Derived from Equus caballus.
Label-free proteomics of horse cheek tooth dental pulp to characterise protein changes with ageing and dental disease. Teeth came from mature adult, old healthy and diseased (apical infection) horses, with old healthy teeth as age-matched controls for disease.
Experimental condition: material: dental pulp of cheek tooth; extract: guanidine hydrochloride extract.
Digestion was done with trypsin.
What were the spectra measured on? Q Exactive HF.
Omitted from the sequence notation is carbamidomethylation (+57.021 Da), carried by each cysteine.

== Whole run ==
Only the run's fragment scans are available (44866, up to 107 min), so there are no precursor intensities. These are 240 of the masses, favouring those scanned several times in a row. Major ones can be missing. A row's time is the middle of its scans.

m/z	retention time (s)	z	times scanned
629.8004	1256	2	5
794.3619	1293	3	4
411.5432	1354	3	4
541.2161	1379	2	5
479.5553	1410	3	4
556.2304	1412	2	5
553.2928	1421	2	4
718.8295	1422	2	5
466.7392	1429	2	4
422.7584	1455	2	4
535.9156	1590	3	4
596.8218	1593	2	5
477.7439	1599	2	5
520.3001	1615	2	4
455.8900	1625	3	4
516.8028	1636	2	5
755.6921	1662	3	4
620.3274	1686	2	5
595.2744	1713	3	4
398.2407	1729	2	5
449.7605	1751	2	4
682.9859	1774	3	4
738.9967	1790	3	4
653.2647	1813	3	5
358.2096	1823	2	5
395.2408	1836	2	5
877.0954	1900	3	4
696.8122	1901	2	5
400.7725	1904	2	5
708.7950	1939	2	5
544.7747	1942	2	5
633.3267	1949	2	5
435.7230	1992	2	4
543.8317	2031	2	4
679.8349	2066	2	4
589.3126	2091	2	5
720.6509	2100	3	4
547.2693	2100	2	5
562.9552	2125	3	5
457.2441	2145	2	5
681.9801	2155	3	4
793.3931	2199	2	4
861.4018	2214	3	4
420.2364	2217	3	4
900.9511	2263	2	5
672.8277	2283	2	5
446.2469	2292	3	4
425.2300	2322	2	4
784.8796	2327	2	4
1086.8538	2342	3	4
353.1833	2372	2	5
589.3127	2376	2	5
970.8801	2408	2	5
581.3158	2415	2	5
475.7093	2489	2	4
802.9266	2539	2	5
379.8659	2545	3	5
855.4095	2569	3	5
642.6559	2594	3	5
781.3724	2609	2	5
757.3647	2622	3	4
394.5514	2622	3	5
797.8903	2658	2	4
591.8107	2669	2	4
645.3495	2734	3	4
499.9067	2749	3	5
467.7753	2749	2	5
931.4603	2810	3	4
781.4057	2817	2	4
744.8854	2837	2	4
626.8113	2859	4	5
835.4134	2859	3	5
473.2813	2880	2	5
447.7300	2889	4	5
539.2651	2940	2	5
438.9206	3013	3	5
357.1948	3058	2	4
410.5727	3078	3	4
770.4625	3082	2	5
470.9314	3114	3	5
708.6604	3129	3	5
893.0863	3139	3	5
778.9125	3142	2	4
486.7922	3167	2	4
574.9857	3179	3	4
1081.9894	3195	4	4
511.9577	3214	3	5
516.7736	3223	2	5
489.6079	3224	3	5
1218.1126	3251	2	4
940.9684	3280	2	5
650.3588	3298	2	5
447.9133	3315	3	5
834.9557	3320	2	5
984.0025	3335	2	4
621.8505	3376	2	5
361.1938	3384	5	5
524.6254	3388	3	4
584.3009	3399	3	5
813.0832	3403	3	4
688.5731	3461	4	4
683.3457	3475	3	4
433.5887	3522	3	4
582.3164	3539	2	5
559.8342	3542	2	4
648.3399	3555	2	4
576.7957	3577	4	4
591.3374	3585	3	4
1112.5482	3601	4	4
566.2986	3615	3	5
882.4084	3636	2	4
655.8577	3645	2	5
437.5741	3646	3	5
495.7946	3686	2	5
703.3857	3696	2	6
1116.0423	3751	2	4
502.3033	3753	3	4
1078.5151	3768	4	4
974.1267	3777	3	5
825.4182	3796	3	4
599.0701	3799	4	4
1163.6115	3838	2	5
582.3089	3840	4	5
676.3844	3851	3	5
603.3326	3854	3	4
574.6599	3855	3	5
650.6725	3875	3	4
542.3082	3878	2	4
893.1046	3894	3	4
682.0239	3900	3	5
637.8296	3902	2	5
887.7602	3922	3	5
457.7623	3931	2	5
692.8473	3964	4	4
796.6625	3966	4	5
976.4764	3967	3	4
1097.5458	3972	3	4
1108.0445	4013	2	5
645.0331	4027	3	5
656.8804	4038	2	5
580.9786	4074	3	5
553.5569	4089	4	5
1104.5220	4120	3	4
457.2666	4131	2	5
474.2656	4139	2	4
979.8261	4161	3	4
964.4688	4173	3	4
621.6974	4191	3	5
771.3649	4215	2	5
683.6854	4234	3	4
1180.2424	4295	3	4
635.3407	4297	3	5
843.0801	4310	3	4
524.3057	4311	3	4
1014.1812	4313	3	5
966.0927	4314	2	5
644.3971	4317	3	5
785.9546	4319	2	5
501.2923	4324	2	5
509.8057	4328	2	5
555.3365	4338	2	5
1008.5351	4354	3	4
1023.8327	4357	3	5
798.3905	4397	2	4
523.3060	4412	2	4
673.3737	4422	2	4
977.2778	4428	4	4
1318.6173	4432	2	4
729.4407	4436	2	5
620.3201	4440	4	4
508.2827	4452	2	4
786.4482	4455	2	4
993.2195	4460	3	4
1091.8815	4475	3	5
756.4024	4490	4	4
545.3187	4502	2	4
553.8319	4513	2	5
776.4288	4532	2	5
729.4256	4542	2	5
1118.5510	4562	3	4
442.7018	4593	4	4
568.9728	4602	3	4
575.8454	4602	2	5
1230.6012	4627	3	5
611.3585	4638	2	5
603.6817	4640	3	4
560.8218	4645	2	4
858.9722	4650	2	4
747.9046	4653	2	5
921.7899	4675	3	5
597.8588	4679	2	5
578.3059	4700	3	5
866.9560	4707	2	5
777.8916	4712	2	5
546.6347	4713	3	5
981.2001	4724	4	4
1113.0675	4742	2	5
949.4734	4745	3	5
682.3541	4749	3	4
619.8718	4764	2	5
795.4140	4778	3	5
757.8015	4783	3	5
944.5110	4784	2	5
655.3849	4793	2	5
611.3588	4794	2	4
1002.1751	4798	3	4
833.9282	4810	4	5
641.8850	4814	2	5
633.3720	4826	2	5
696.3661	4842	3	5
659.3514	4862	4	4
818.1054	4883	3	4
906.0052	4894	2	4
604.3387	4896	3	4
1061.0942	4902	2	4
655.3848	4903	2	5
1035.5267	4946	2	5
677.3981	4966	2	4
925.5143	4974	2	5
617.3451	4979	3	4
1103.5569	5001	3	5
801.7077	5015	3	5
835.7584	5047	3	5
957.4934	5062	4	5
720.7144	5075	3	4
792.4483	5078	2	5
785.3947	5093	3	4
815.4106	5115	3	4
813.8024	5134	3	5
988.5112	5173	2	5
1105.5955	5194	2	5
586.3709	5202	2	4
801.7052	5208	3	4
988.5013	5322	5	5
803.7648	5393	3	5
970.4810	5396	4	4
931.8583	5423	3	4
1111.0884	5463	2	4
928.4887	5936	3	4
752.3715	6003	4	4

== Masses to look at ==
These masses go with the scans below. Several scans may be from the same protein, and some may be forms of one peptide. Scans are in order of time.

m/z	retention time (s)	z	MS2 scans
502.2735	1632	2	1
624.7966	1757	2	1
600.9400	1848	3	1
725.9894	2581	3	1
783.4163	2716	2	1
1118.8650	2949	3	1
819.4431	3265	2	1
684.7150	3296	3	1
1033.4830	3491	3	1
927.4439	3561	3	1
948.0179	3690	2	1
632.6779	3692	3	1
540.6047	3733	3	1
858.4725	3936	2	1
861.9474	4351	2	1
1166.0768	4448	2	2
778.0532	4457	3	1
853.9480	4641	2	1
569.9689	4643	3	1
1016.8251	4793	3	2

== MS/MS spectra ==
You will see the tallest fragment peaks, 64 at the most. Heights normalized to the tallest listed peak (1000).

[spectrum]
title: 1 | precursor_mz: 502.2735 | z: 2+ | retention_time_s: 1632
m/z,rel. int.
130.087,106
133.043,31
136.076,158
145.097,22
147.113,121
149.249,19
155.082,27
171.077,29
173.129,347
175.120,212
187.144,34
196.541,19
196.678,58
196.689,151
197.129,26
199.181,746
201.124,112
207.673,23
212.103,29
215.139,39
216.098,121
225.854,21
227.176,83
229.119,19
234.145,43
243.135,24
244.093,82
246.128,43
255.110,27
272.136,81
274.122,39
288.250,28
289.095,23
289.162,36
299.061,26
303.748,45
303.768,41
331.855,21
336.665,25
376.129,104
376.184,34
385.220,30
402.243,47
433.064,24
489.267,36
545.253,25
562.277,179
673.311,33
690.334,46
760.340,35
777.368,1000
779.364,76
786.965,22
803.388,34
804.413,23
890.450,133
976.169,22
Labelled peaks:
m/z 175.120: y1
m/z 289.162: y2
m/z 402.243: y3
m/z 562.277: y4
m/z 690.334: y5
m/z 777.368: y6
m/z 890.450: y7
m/z 227.176: b2
m/z 272.136: y2-NH3
m/z 385.220: y3-NH3
m/z 545.253: y4-NH3
m/z 673.311: y5-NH3
m/z 760.340: y6-NH3
m/z 199.181: a2
m/z 173.129: int(IS-CO)
m/z 201.124: int(IS)
m/z 216.098: int(SQ)
m/z 246.128: int(CL-CO)
m/z 274.122: int(CL)
m/z 289.095: int(QC)
m/z 376.129: int(SQC)
m/z 133.043: immonium C(cam)
Candidate peptides: {"IISQCLNR": 0.99}

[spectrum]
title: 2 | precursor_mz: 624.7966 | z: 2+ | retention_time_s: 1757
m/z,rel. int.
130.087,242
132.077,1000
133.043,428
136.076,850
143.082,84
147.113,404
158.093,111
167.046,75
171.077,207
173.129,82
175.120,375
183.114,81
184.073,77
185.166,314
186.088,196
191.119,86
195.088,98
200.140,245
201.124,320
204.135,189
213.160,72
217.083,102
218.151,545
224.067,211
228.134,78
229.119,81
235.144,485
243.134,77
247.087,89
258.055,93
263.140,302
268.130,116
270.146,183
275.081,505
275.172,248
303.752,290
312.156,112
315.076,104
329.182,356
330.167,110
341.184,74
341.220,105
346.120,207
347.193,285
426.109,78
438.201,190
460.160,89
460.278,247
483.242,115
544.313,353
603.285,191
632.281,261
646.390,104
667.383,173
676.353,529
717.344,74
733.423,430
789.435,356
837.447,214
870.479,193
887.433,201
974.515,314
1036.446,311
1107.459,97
Labelled peaks:
m/z 147.113: y1
m/z 218.151: y2
m/z 347.193: y3
m/z 460.278: y4
m/z 676.353: y6
m/z 789.435: y7
m/z 974.515: y9
m/z 275.081: b2
m/z 460.160: b4
m/z 130.087: y1-NH3
m/z 200.140: y2-H2O
m/z 201.124: y2-NH3
m/z 329.182: y3-H2O
m/z 330.167: y3-NH3
m/z 258.055: b2-NH3
m/z 315.076: b3-NH3
m/z 247.087: a2
m/z 346.120: int(CGQ)
m/z 133.043: immonium C(cam)
Candidate peptides: {"NCGQISEIEAK": 0.90}

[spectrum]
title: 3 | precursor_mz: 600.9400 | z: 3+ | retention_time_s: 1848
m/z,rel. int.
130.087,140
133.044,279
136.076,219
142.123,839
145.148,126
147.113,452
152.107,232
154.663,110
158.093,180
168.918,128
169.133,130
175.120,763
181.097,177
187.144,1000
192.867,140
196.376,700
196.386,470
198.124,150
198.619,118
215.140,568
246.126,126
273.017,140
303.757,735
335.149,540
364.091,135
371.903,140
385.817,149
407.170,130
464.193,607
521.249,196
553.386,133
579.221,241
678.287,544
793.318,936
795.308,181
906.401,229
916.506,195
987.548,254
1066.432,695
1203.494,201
Labelled peaks:
m/z 175.120: y1
m/z 335.149: y2
m/z 464.193: y3
m/z 579.221: y4
m/z 678.287: y5
m/z 793.318: y6
m/z 906.401: y7
m/z 1066.432: y8
m/z 1203.494: y9
m/z 215.140: b2
m/z 158.093: y1-NH3
m/z 187.144: a2
m/z 521.249: int(PQGTH)
m/z 133.044: immonium C(cam)
Candidate peptides: {"LTPQGTHCIDVDECR": 0.99}

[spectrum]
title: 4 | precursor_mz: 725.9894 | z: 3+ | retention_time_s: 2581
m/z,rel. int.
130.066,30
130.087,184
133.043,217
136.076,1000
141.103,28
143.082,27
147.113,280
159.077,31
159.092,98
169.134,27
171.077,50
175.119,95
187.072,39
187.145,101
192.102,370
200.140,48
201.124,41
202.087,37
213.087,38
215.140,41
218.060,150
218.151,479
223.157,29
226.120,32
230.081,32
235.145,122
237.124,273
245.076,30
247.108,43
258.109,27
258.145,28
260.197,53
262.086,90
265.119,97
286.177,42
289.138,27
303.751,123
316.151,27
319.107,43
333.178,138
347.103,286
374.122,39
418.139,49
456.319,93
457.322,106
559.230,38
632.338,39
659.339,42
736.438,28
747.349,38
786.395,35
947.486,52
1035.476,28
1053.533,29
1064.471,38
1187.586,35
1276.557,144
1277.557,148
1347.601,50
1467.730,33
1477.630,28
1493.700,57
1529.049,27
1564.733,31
Labelled peaks:
m/z 147.113: y1
m/z 218.151: y2
m/z 333.178: y3
m/z 632.338: y5
m/z 1493.700: y12
m/z 747.349: y12^2
m/z 1564.733: y13
m/z 265.119: b2
m/z 130.087: y1-NH3
m/z 200.140: y2-H2O
m/z 201.124: y2-NH3
m/z 316.151: y3-NH3
m/z 247.108: b2-H2O
m/z 237.124: a2
m/z 159.077: int(GE-CO)
m/z 187.072: int(GE)
m/z 213.087: int(PD)
m/z 218.060: int(CG)
m/z 258.109: int(GEA)
m/z 262.086: int(TC)
m/z 319.107: int(TCG)
m/z 347.103: int(CGE)
m/z 418.139: int(CGEA)
m/z 133.043: immonium C(cam)
m/z 136.076: immonium Y
m/z 159.092: immonium W
Candidate peptides: {"YTCGEAPDYDRSQWLDAK at M+1": 0.90}

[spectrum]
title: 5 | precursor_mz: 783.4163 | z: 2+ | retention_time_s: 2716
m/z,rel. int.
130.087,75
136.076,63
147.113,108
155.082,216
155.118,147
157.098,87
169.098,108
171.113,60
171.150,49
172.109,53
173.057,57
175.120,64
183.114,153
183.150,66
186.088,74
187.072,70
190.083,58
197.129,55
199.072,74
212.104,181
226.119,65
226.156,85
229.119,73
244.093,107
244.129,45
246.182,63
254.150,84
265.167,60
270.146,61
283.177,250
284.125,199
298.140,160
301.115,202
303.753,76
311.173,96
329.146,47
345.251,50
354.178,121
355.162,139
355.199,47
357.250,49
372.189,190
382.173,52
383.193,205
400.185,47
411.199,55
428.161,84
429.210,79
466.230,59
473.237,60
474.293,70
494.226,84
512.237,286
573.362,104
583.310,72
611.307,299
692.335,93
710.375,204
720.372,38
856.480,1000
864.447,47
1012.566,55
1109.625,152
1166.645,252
Labelled peaks:
m/z 147.113: y1
m/z 246.182: y2
m/z 345.251: y3
m/z 474.293: y4
m/z 573.362: y5
m/z 856.480: y8
m/z 1012.566: y10
m/z 1109.625: y11
m/z 1166.645: y12
m/z 244.093: b3
m/z 301.115: b4
m/z 400.185: b5
m/z 130.087: y1-NH3
m/z 710.375: y15-H2O^2
m/z 382.173: b5-H2O
m/z 692.335: b9-H2O
m/z 372.189: a5
m/z 212.104: int(GPG)
m/z 254.150: int(VGP)
m/z 284.125: int(PGE)
m/z 311.173: int(GVGP)
m/z 329.146: int(DGVG)
m/z 383.193: int(VPGE)
m/z 512.237: int(PGEVE)
m/z 611.307: int(PGEVEV)
Candidate peptides: {"GADGVGPGVPGEVEVVK": 0.99}

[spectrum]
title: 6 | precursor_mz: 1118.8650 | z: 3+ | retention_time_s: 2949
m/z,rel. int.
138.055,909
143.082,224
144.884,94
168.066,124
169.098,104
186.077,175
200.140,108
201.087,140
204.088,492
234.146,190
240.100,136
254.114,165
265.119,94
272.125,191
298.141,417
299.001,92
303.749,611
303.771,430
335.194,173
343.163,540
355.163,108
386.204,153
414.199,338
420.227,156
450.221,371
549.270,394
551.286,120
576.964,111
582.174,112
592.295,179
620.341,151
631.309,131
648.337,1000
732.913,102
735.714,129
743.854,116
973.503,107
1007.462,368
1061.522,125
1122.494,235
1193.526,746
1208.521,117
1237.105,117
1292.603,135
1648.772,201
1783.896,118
Labelled peaks:
m/z 234.146: y2
m/z 335.194: y3
m/z 450.221: y4
m/z 592.295: y6
m/z 1007.462: y10
m/z 1122.494: y11
m/z 1193.526: y12
m/z 1292.603: y13
m/z 143.082: b2
m/z 272.125: b3
m/z 343.163: b4
m/z 414.199: b5
m/z 1061.522: b11
m/z 254.114: b3-H2O
m/z 386.204: a5
m/z 355.163: int(PQE)
m/z 420.227: int(PPPQ)
m/z 549.270: int(PPPQE)
m/z 551.286: int(PPQEV)
m/z 648.337: int(PPPQEV)
Candidate peptides: {"AAEAAPPPQEVPVETESTEQVADASEQAADTSK at M+1": 0.90}

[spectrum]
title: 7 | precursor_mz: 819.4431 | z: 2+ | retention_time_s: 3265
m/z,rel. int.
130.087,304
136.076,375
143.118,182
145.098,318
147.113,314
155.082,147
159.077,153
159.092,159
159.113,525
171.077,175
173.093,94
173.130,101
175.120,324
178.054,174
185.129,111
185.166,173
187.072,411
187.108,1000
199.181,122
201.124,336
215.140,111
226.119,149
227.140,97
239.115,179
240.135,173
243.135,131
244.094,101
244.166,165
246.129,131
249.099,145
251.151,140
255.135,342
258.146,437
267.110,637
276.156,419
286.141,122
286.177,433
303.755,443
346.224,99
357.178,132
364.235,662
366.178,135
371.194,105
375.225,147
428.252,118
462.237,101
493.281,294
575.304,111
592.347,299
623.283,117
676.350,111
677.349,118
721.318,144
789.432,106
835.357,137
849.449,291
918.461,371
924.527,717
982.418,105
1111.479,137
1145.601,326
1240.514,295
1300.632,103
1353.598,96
Labelled peaks:
m/z 147.113: y1
m/z 276.156: y2
m/z 375.225: y3
m/z 575.304: y5
m/z 676.350: y6
m/z 789.432: y7
m/z 1145.601: y10
m/z 364.235: b3
m/z 493.281: b4
m/z 592.347: b5
m/z 849.449: b7
m/z 130.087: y1-NH3
m/z 258.146: y2-H2O
m/z 346.224: b3-H2O
m/z 199.181: a2
m/z 357.178: int(EVQ)
m/z 366.178: int(HEV)
m/z 371.194: int(QEL)
Candidate peptides: {"LLHEVQELTAEVEK": 0.99}
Likely co-fragmented peptide: SVVIEEFNGSDWEK/2 at m/z 819.89, with b2 187.108, b3 286.177, y3 462.237, y6 721.318, y7 835.357, b8 918.461, y10 1240.514, y11 1353.598

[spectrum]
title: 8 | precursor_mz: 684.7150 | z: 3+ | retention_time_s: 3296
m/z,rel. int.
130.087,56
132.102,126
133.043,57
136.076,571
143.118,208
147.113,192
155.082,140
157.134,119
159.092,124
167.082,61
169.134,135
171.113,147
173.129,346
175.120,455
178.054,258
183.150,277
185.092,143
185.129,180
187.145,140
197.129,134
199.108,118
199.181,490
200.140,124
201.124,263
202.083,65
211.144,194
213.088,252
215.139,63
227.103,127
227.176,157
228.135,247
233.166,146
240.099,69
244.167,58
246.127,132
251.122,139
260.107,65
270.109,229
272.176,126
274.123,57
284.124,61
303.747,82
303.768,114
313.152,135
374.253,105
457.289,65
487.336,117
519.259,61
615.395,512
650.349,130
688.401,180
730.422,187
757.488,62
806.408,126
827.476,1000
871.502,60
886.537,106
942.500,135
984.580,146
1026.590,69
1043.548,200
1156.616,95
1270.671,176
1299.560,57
Labelled peaks:
m/z 175.120: y1
m/z 374.253: y3
m/z 487.336: y4
m/z 615.395: y6
m/z 730.422: y7
m/z 827.476: y8
m/z 942.500: y9
m/z 1043.548: y10
m/z 1270.671: y12
m/z 227.176: b2
m/z 650.349: b7-H2O
m/z 199.181: a2
m/z 270.109: int(GPD)
m/z 284.124: int(PDA)
Candidate peptides: {"LLGPDATINLTDPDGALAKR at M+1": 0.99}

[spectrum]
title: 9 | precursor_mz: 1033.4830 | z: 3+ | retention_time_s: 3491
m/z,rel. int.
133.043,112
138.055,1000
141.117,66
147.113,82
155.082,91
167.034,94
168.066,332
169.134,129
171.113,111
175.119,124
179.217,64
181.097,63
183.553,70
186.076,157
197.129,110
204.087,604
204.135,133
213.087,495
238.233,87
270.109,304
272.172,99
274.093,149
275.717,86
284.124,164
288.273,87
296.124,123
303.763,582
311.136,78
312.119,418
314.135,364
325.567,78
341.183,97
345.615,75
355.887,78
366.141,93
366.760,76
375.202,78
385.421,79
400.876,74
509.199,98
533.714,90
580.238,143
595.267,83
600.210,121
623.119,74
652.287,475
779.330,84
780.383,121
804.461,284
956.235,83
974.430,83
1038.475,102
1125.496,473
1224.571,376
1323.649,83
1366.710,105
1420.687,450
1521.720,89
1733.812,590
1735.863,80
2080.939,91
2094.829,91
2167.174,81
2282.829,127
Labelled peaks:
m/z 175.119: y1
m/z 595.267: y4
m/z 652.287: y5
m/z 780.383: y6
m/z 1038.475: y8
m/z 1125.496: y9
m/z 1224.571: y10
m/z 1323.649: y11
m/z 1420.687: y12
m/z 1521.720: y13
m/z 1733.812: y15
m/z 171.113: b2
m/z 375.202: b4
m/z 270.109: int(GPD)
m/z 296.124: int(DPT-H2O)
m/z 314.135: int(DPT)
m/z 133.043: immonium C(cam)
Candidate peptides: {"IGFGPDPTFSSCVPDTPVVSEEKGPCYR": 0.90}

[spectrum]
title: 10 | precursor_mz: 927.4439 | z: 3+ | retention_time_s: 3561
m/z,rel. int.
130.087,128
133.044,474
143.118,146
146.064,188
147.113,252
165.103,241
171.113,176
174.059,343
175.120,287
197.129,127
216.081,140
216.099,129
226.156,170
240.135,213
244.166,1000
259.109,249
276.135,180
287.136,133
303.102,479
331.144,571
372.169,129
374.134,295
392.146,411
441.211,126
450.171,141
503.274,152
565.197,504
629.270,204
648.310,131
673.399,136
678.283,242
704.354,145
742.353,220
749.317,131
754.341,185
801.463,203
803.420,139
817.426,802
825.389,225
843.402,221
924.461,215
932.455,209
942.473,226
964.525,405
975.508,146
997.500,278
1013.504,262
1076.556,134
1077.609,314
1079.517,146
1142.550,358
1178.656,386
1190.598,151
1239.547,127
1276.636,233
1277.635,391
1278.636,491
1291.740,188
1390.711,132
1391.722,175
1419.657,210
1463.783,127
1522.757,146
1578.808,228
Labelled peaks:
m/z 147.113: y1
m/z 817.426: y7
m/z 932.455: y8
m/z 1079.517: y9
m/z 1239.547: y10
m/z 372.169: b3
m/z 629.270: b5
m/z 742.353: b6
m/z 843.402: b7
m/z 942.473: b8
m/z 1013.504: b9
m/z 1142.550: b10
m/z 130.087: y1-NH3
m/z 754.341: y13-H2O^2
m/z 825.389: b7-H2O
m/z 924.461: b8-H2O
m/z 287.136: int(TNA)
m/z 441.211: int(PTNQ)
m/z 133.044: immonium C(cam)
Candidate peptides: {"AYHEQLTVAEITNACFDPTNQMVK": 0.99}
Likely co-fragmented peptide: AVCMLSNTTAVAEAWAR/2 at m/z 925.95, with b2 171.113, y1 175.120, b3 331.144, y4 503.274, y12 1276.636, b14 1419.657

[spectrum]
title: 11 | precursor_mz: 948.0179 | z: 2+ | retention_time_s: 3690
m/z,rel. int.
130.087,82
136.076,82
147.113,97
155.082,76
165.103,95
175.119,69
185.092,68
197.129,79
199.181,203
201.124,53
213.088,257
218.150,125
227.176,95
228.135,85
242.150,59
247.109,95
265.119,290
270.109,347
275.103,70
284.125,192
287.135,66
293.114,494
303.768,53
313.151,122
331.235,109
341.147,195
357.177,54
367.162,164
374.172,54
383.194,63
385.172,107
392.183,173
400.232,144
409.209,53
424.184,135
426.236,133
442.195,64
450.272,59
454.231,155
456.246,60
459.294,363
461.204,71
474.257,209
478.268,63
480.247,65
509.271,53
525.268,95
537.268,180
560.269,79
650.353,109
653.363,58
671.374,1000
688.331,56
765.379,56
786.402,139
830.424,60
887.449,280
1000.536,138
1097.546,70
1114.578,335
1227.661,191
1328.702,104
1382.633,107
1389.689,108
Labelled peaks:
m/z 147.113: y1
m/z 218.150: y2
m/z 331.235: y3
m/z 459.294: y5
m/z 671.374: y7
m/z 786.402: y8
m/z 887.449: y9
m/z 1000.536: y10
m/z 1114.578: y11
m/z 1227.661: y12
m/z 1328.702: y13
m/z 227.176: b2
m/z 130.087: y1-NH3
m/z 201.124: y2-NH3
m/z 653.363: y7-H2O
m/z 1097.546: y11-NH3
m/z 478.268: b5-H2O
m/z 650.353: b7-H2O
m/z 199.181: a2
m/z 155.082: int(GP)
m/z 185.092: int(PD-CO)
m/z 213.088: int(PD)
m/z 228.135: int(IN)
m/z 242.150: int(GAL)
m/z 270.109: int(GPD)
m/z 284.125: int(PDA)
m/z 341.147: int(GPDA)
m/z 357.177: int(DGAL)
m/z 383.194: int(LGPD)
m/z 385.172: int(PDAT)
m/z 454.231: int(PDGAL)
m/z 525.268: int(PDGALA)
Candidate peptides: {"LLGPDATINLTDPDGALAK": 0.99}

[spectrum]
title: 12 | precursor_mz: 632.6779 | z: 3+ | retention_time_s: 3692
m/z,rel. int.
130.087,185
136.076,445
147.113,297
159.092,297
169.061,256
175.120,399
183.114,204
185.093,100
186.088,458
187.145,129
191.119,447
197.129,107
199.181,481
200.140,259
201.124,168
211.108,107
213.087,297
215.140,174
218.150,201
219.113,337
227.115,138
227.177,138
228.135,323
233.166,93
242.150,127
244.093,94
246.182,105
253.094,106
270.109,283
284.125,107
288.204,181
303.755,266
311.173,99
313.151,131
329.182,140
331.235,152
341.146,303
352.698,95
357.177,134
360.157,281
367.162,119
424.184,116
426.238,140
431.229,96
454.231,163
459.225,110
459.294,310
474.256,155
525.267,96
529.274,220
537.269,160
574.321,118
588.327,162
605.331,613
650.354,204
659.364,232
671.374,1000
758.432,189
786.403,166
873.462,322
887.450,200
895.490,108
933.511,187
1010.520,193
Labelled peaks:
m/z 147.113: y1
m/z 218.150: y2
m/z 331.235: y3
m/z 459.294: y5
m/z 574.321: y6
m/z 671.374: y7
m/z 786.403: y8
m/z 887.450: y9
m/z 227.177: b2
m/z 895.490: b9
m/z 130.087: y1-NH3
m/z 200.140: y2-H2O
m/z 201.124: y2-NH3
m/z 605.331: y12-H2O^2
m/z 650.354: b7-H2O
m/z 199.181: a2
m/z 242.150: int(GAL)
m/z 244.093: int(DGA)
m/z 270.109: int(GPD)
m/z 284.125: int(PDA)
m/z 311.173: int(TIN-H2O)
m/z 329.182: int(TIN)
m/z 341.146: int(GPDA)
m/z 357.177: int(DGAL)
m/z 454.231: int(PDGAL)
m/z 525.267: int(PDGALA)
Candidate peptides: {"LLGPDATINLTDPDGALAK at M+1": 0.99}

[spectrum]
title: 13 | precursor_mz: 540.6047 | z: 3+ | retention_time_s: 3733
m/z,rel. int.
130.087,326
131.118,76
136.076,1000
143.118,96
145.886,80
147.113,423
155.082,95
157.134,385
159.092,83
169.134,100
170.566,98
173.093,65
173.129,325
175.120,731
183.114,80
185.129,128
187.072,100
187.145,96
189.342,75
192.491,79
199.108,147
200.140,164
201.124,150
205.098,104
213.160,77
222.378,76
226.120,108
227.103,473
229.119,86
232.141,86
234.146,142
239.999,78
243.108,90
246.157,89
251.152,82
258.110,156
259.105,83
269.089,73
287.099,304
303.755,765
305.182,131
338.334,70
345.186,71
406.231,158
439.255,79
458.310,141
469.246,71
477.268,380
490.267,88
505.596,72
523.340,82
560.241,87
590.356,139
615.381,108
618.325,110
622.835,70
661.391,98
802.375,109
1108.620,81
Labelled peaks:
m/z 147.113: y1
m/z 234.146: y2
m/z 305.182: y3
m/z 406.231: y4
m/z 477.268: y5
m/z 590.356: y6
m/z 661.391: y7
m/z 287.099: b3
m/z 130.087: y1-NH3
m/z 269.089: b3-H2O
m/z 259.105: a3
m/z 258.110: int(GEA)
m/z 560.241: int(PEFGE)
Candidate peptides: {"N[+0.9840]GNLPEFGEAIATASK": 0.75, "NGN[+0.9840]LPEFGEAIATASK": 0.10}

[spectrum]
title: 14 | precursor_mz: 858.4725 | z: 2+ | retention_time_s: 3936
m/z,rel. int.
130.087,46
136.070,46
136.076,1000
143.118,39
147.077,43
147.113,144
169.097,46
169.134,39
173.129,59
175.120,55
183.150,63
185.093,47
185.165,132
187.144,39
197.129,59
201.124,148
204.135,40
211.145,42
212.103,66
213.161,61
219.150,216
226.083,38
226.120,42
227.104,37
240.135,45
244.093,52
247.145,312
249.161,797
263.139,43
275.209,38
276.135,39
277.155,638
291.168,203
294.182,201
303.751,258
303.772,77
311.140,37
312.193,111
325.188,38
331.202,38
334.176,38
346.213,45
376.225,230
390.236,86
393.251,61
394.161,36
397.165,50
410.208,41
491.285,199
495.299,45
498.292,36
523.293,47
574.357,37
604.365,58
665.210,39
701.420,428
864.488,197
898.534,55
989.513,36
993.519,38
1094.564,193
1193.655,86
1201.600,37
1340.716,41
Labelled peaks:
m/z 147.113: y1
m/z 204.135: y2
m/z 291.168: y3
m/z 390.236: y4
m/z 491.285: y5
m/z 604.365: y6
m/z 701.420: y7
m/z 864.488: y8
m/z 993.519: y9
m/z 1094.564: y10
m/z 1193.655: y11
m/z 1340.716: y12
m/z 277.155: b2
m/z 376.225: b3
m/z 523.293: b4
m/z 130.087: y1-NH3
m/z 249.161: a2
m/z 495.299: a4
m/z 173.129: int(VT-CO)
m/z 183.150: int(PL-CO)
m/z 185.165: int(IV-CO)
m/z 201.124: int(VT)
m/z 211.145: int(PL)
m/z 213.161: int(IV)
m/z 219.150: int(VF-CO)
m/z 247.145: int(VF)
m/z 294.182: int(PLT-H2O)
m/z 312.193: int(PLT)
m/z 346.213: int(VFV)
m/z 394.161: int(TEY)
m/z 498.292: int(PLTVS)
m/z 136.076: immonium Y
Candidate peptides: {"YIVFVTEYPLTVSGK": 0.99}

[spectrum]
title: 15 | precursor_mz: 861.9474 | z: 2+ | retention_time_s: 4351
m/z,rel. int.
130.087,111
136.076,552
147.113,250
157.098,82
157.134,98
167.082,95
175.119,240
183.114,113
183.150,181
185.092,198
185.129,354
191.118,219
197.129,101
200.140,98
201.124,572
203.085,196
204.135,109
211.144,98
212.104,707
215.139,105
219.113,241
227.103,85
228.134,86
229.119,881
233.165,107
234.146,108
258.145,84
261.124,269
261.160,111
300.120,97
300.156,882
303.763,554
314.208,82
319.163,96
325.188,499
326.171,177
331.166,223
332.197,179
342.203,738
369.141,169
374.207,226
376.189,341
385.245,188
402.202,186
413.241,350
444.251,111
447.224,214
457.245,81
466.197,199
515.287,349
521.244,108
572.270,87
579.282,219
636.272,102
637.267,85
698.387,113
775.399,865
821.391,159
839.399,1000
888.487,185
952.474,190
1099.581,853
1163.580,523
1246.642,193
Labelled peaks:
m/z 147.113: y1
m/z 204.135: y2
m/z 319.163: y3
m/z 466.197: y4
m/z 579.282: y5
m/z 839.399: y7
m/z 1163.580: y10
m/z 229.119: b2
m/z 342.203: b3
m/z 413.241: b4
m/z 130.087: y1-NH3
m/z 402.202: y4-CH4SO
m/z 515.287: y5-CH4SO
m/z 775.399: y7-CH4SO
m/z 821.391: y7-H2O
m/z 888.487: y8-CH4SO
m/z 1099.581: y10-CH4SO
m/z 1246.642: y11-CH4SO
m/z 201.124: a2
m/z 314.208: a3
m/z 385.245: a4
m/z 300.156: int(DLA)
m/z 325.188: int(PNL)
m/z 332.197: int(LAF)
m/z 374.207: int(LPY)
m/z 447.224: int(DLAF)
m/z 521.244: int(PYLM[+15.9949])
m/z 636.272: int(PYLM[+15.9949]D)
m/z 698.387: int(PNLPYL)
m/z 136.076: immonium Y
Candidate peptides: {"LDLAFPNLPYLM[+15.9949]DGK": 0.99}

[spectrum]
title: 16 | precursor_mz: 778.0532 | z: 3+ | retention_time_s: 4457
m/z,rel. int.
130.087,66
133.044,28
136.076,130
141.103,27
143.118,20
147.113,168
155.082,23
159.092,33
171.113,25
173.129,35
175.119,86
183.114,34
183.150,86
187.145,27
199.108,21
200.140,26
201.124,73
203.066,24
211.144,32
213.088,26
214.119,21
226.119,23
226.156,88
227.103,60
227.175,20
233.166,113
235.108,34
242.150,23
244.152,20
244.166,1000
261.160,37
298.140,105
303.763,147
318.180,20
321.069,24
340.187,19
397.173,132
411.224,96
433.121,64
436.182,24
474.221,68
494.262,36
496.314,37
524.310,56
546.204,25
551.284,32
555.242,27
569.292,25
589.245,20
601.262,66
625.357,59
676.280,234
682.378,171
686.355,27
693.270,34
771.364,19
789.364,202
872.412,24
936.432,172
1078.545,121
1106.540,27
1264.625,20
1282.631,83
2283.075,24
Labelled peaks:
m/z 147.113: y1
m/z 244.166: y2
m/z 474.221: y4
m/z 589.245: y5
m/z 676.280: y6
m/z 789.364: y7
m/z 936.432: y8
m/z 1106.540: y10
m/z 211.144: b2
m/z 340.187: b3
m/z 411.224: b4
m/z 524.310: b5
m/z 625.357: b6
m/z 682.378: b7
m/z 1078.545: b11
m/z 1282.631: b13
m/z 130.087: y1-NH3
m/z 226.156: y2-H2O
m/z 1264.625: b13-H2O
m/z 183.150: a2
m/z 496.314: a5
m/z 143.118: int(GL-CO)
m/z 155.082: int(GP)
m/z 171.113: int(GL)
m/z 173.129: int(LS-CO)
m/z 183.114: int(LS-H2O)
m/z 199.108: int(PE-CO)
m/z 201.124: int(LS)
m/z 203.066: int(SD)
m/z 213.088: int(DP)
m/z 227.103: int(PE)
m/z 233.166: int(LF-CO)
m/z 261.160: int(LF)
m/z 298.140: int(PEA)
m/z 318.180: int(FGL)
m/z 397.173: int(PPSD)
m/z 433.121: int(SDDD)
m/z 569.292: int(PEALTG)
m/z 601.262: int(PPSDFG)
Candidate peptides: {"IPEALTGPPSDFGLFLSDDDPK at M+1": 0.99}

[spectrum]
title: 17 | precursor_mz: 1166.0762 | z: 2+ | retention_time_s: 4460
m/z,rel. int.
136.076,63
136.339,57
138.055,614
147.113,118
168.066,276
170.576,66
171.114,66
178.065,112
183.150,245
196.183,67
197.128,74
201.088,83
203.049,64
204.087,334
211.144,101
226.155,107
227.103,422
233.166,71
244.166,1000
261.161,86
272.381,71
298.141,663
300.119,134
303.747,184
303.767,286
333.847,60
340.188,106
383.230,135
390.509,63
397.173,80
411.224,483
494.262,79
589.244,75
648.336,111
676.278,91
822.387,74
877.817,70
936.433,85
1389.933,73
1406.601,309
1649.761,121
Labelled peaks:
m/z 147.113: y1
m/z 244.166: y2
m/z 589.244: y5
m/z 676.278: y6
m/z 936.433: y8
m/z 1649.761: y15
m/z 211.144: b2
m/z 340.188: b3
m/z 411.224: b4
m/z 226.155: y2-H2O
m/z 183.150: a2
m/z 383.230: a4
m/z 298.141: int(PEA)
m/z 300.119: int(PSD)
m/z 397.173: int(PPSD)
Candidate peptides: {"IPEALTGPPSDFGLFLSDDDPK": 0.90}

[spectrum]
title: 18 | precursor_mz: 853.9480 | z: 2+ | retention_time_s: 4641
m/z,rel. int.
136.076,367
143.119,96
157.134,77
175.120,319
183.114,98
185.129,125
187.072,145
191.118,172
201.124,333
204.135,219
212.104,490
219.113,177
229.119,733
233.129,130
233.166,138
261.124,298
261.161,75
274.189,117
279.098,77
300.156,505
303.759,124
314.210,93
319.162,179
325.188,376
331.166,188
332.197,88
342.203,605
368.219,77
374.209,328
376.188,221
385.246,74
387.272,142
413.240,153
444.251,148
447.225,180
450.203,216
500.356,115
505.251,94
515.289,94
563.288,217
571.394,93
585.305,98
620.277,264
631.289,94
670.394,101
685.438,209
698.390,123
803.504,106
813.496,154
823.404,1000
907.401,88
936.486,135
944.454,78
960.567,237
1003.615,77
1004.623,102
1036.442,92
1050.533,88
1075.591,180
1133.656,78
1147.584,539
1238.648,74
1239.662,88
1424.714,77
Compared with scan 15, the neutral mass is about 16.00 Da lighter. The peaks in common include that scan's b2, b3, b4, y2 and y3. Shifted by that mass: that scan's y4 to 450.203, y5 to 563.288, y7 to 823.404, y10 to 1147.584.
Labelled peaks:
m/z 204.135: y2
m/z 319.162: y3
m/z 450.203: y4
m/z 563.288: y5
m/z 823.404: y7
m/z 936.486: y8
m/z 1050.533: y9
m/z 1147.584: y10
m/z 229.119: b2
m/z 342.203: b3
m/z 413.240: b4
m/z 201.124: a2
m/z 314.210: a3
m/z 385.246: a4
m/z 300.156: int(DLA)
m/z 325.188: int(PNL)
m/z 332.197: int(LAF)
m/z 374.209: int(LPY)
m/z 447.225: int(DLAF)
m/z 505.251: int(PYLM)
m/z 585.305: int(PNLPY)
m/z 620.277: int(PYLMD)
m/z 698.390: int(PNLPYL)
m/z 136.076: immonium Y
Candidate peptides: {"LDLAFPNLPYLMDGK": 0.99}
Likely co-fragmented peptide: KNCDLFEEVGEYDFQNALIVR/3 at m/z 853.75, with y1 175.120, y2 274.189, y3 387.272, y4 500.356, y5 571.394, b5 631.289, y6 685.438, y7 813.496, b7 907.401, y8 960.567, b8 1036.442, y9 1075.591, y10 1238.648, y12 1424.714

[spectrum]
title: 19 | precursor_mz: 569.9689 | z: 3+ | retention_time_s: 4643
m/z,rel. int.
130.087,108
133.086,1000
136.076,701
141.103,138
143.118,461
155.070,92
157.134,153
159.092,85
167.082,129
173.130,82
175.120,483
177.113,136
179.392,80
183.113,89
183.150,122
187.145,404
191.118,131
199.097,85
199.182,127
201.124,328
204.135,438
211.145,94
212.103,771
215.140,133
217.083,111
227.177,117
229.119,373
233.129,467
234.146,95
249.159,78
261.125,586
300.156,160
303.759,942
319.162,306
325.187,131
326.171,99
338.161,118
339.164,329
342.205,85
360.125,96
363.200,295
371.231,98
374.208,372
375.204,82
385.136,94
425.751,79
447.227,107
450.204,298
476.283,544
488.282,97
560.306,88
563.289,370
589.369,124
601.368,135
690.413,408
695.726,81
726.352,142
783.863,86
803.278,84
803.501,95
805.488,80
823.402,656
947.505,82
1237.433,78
Labelled peaks:
m/z 204.135: y2
m/z 319.162: y3
m/z 450.204: y4
m/z 563.289: y5
m/z 726.352: y6
m/z 823.402: y7
m/z 229.119: b2
m/z 342.205: b3
m/z 560.306: b5
m/z 130.087: y1-NH3
m/z 201.124: a2
m/z 300.156: int(DLA)
m/z 325.187: int(PNL)
m/z 374.208: int(LPY)
m/z 447.227: int(DLAF)
m/z 136.076: immonium Y
Candidate peptides: {"LDLAFPNLPYLMDGK at M+1": 0.99}

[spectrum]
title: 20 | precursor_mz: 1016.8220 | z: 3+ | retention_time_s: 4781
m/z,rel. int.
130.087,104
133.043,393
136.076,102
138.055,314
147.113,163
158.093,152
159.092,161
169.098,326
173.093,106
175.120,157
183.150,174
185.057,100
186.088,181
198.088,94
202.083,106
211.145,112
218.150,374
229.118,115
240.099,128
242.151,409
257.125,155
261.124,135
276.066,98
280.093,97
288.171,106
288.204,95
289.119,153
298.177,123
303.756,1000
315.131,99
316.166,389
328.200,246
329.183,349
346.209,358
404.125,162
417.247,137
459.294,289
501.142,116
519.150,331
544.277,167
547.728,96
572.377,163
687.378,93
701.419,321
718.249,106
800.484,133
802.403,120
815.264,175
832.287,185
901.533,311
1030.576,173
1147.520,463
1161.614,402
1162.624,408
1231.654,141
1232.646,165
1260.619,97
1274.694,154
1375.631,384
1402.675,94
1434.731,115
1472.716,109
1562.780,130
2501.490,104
Labelled peaks:
m/z 147.113: y1
m/z 218.150: y2
m/z 346.209: y3
m/z 459.294: y4
m/z 572.377: y5
m/z 701.419: y6
m/z 800.484: y7
m/z 901.533: y8
m/z 1030.576: y9
m/z 1161.614: y10
m/z 1274.694: y11
m/z 1434.731: y12
m/z 1562.780: y14
m/z 276.066: b2
m/z 404.125: b3
m/z 519.150: b4
m/z 718.249: b6
m/z 832.287: b7
m/z 130.087: y1-NH3
m/z 328.200: y3-H2O
m/z 329.183: y3-NH3
m/z 501.142: b4-H2O
m/z 815.264: b7-NH3
m/z 133.043: a1
m/z 202.083: int(SGG)
m/z 257.125: int(QGA)
m/z 298.177: int(PLS)
m/z 315.131: int(QDA)
m/z 1162.624: y10+i
Candidate peptides: {"CDQDAQNPLSGGLQGACLMETVELLQAK at M+2": 0.98}

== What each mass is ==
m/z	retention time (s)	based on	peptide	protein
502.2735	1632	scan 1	IISQCLNR	NDUFS2
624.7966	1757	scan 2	NCGQISEIEAK	TLN1
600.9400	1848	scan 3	LTPQGTHCIDVDECR	LTBP4
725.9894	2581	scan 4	YTCGEAPDYDRSQWLDAK at M+1	Glutathione S-transferase (A0A9L0SB09)
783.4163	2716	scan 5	GADGVGPGVPGEVEVVK	MAPK3
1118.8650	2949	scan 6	AAEAAPPPQEVPVETESTEQVADASEQAADTSK at M+1	CCAR2
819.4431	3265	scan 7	LLHEVQELTAEVEK	DCTN2
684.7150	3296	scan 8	LLGPDATINLTDPDGALAKR at M+1	DCTN2
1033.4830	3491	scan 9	IGFGPDPTFSSCVPDTPVVSEEKGPCYR	LTBP1
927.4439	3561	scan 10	AYHEQLTVAEITNACFDPTNQMVK	a variant or close relative of TUBA1A
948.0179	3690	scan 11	LLGPDATINLTDPDGALAK	DCTN2
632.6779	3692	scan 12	LLGPDATINLTDPDGALAK at M+1	DCTN2
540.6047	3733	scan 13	N[+0.9840]GNLPEFGEAIATASK (uncertain)	TLN1
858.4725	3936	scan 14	YIVFVTEYPLTVSGK	ACSF2
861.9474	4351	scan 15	LDLAFPNLPYLM[+15.9949]DGK	Glutathione S-transferase (A0A9L0SB09)
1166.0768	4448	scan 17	IPEALTGPPSDFGLFLSDDDPK	TLN1
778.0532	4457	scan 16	IPEALTGPPSDFGLFLSDDDPK at M+1	TLN1
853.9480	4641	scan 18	LDLAFPNLPYLMDGK	Glutathione S-transferase (A0A9L0SB09)
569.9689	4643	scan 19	LDLAFPNLPYLMDGK at M+1	Glutathione S-transferase (A0A9L0SB09)
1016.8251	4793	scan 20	CDQDAQNPLSGGLQGACLMETVELLQAK at M+2	DCTN2

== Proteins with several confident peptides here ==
- Scans 2, 13, 16 and 17: 3 peptides of Talin 1 (TLN1, A0A9L0T6A2). These scans cover residues 36-57, 285-295 and 1416-1431 of its 2644 residues.
- Scans 4, 15, 18 and 19: 2 peptides of Glutathione S-transferase (A0A9L0SB09). These scans cover residues 80-97 and 100-114 of its 268 residues.
- Scans 7, 8, 11, 12 and 20: 4 peptides of Dynactin subunit 2 (DCTN2, A0A9L0T5N9). These scans cover residues 106-119, 157-176 and 242-269 of its 422 residues.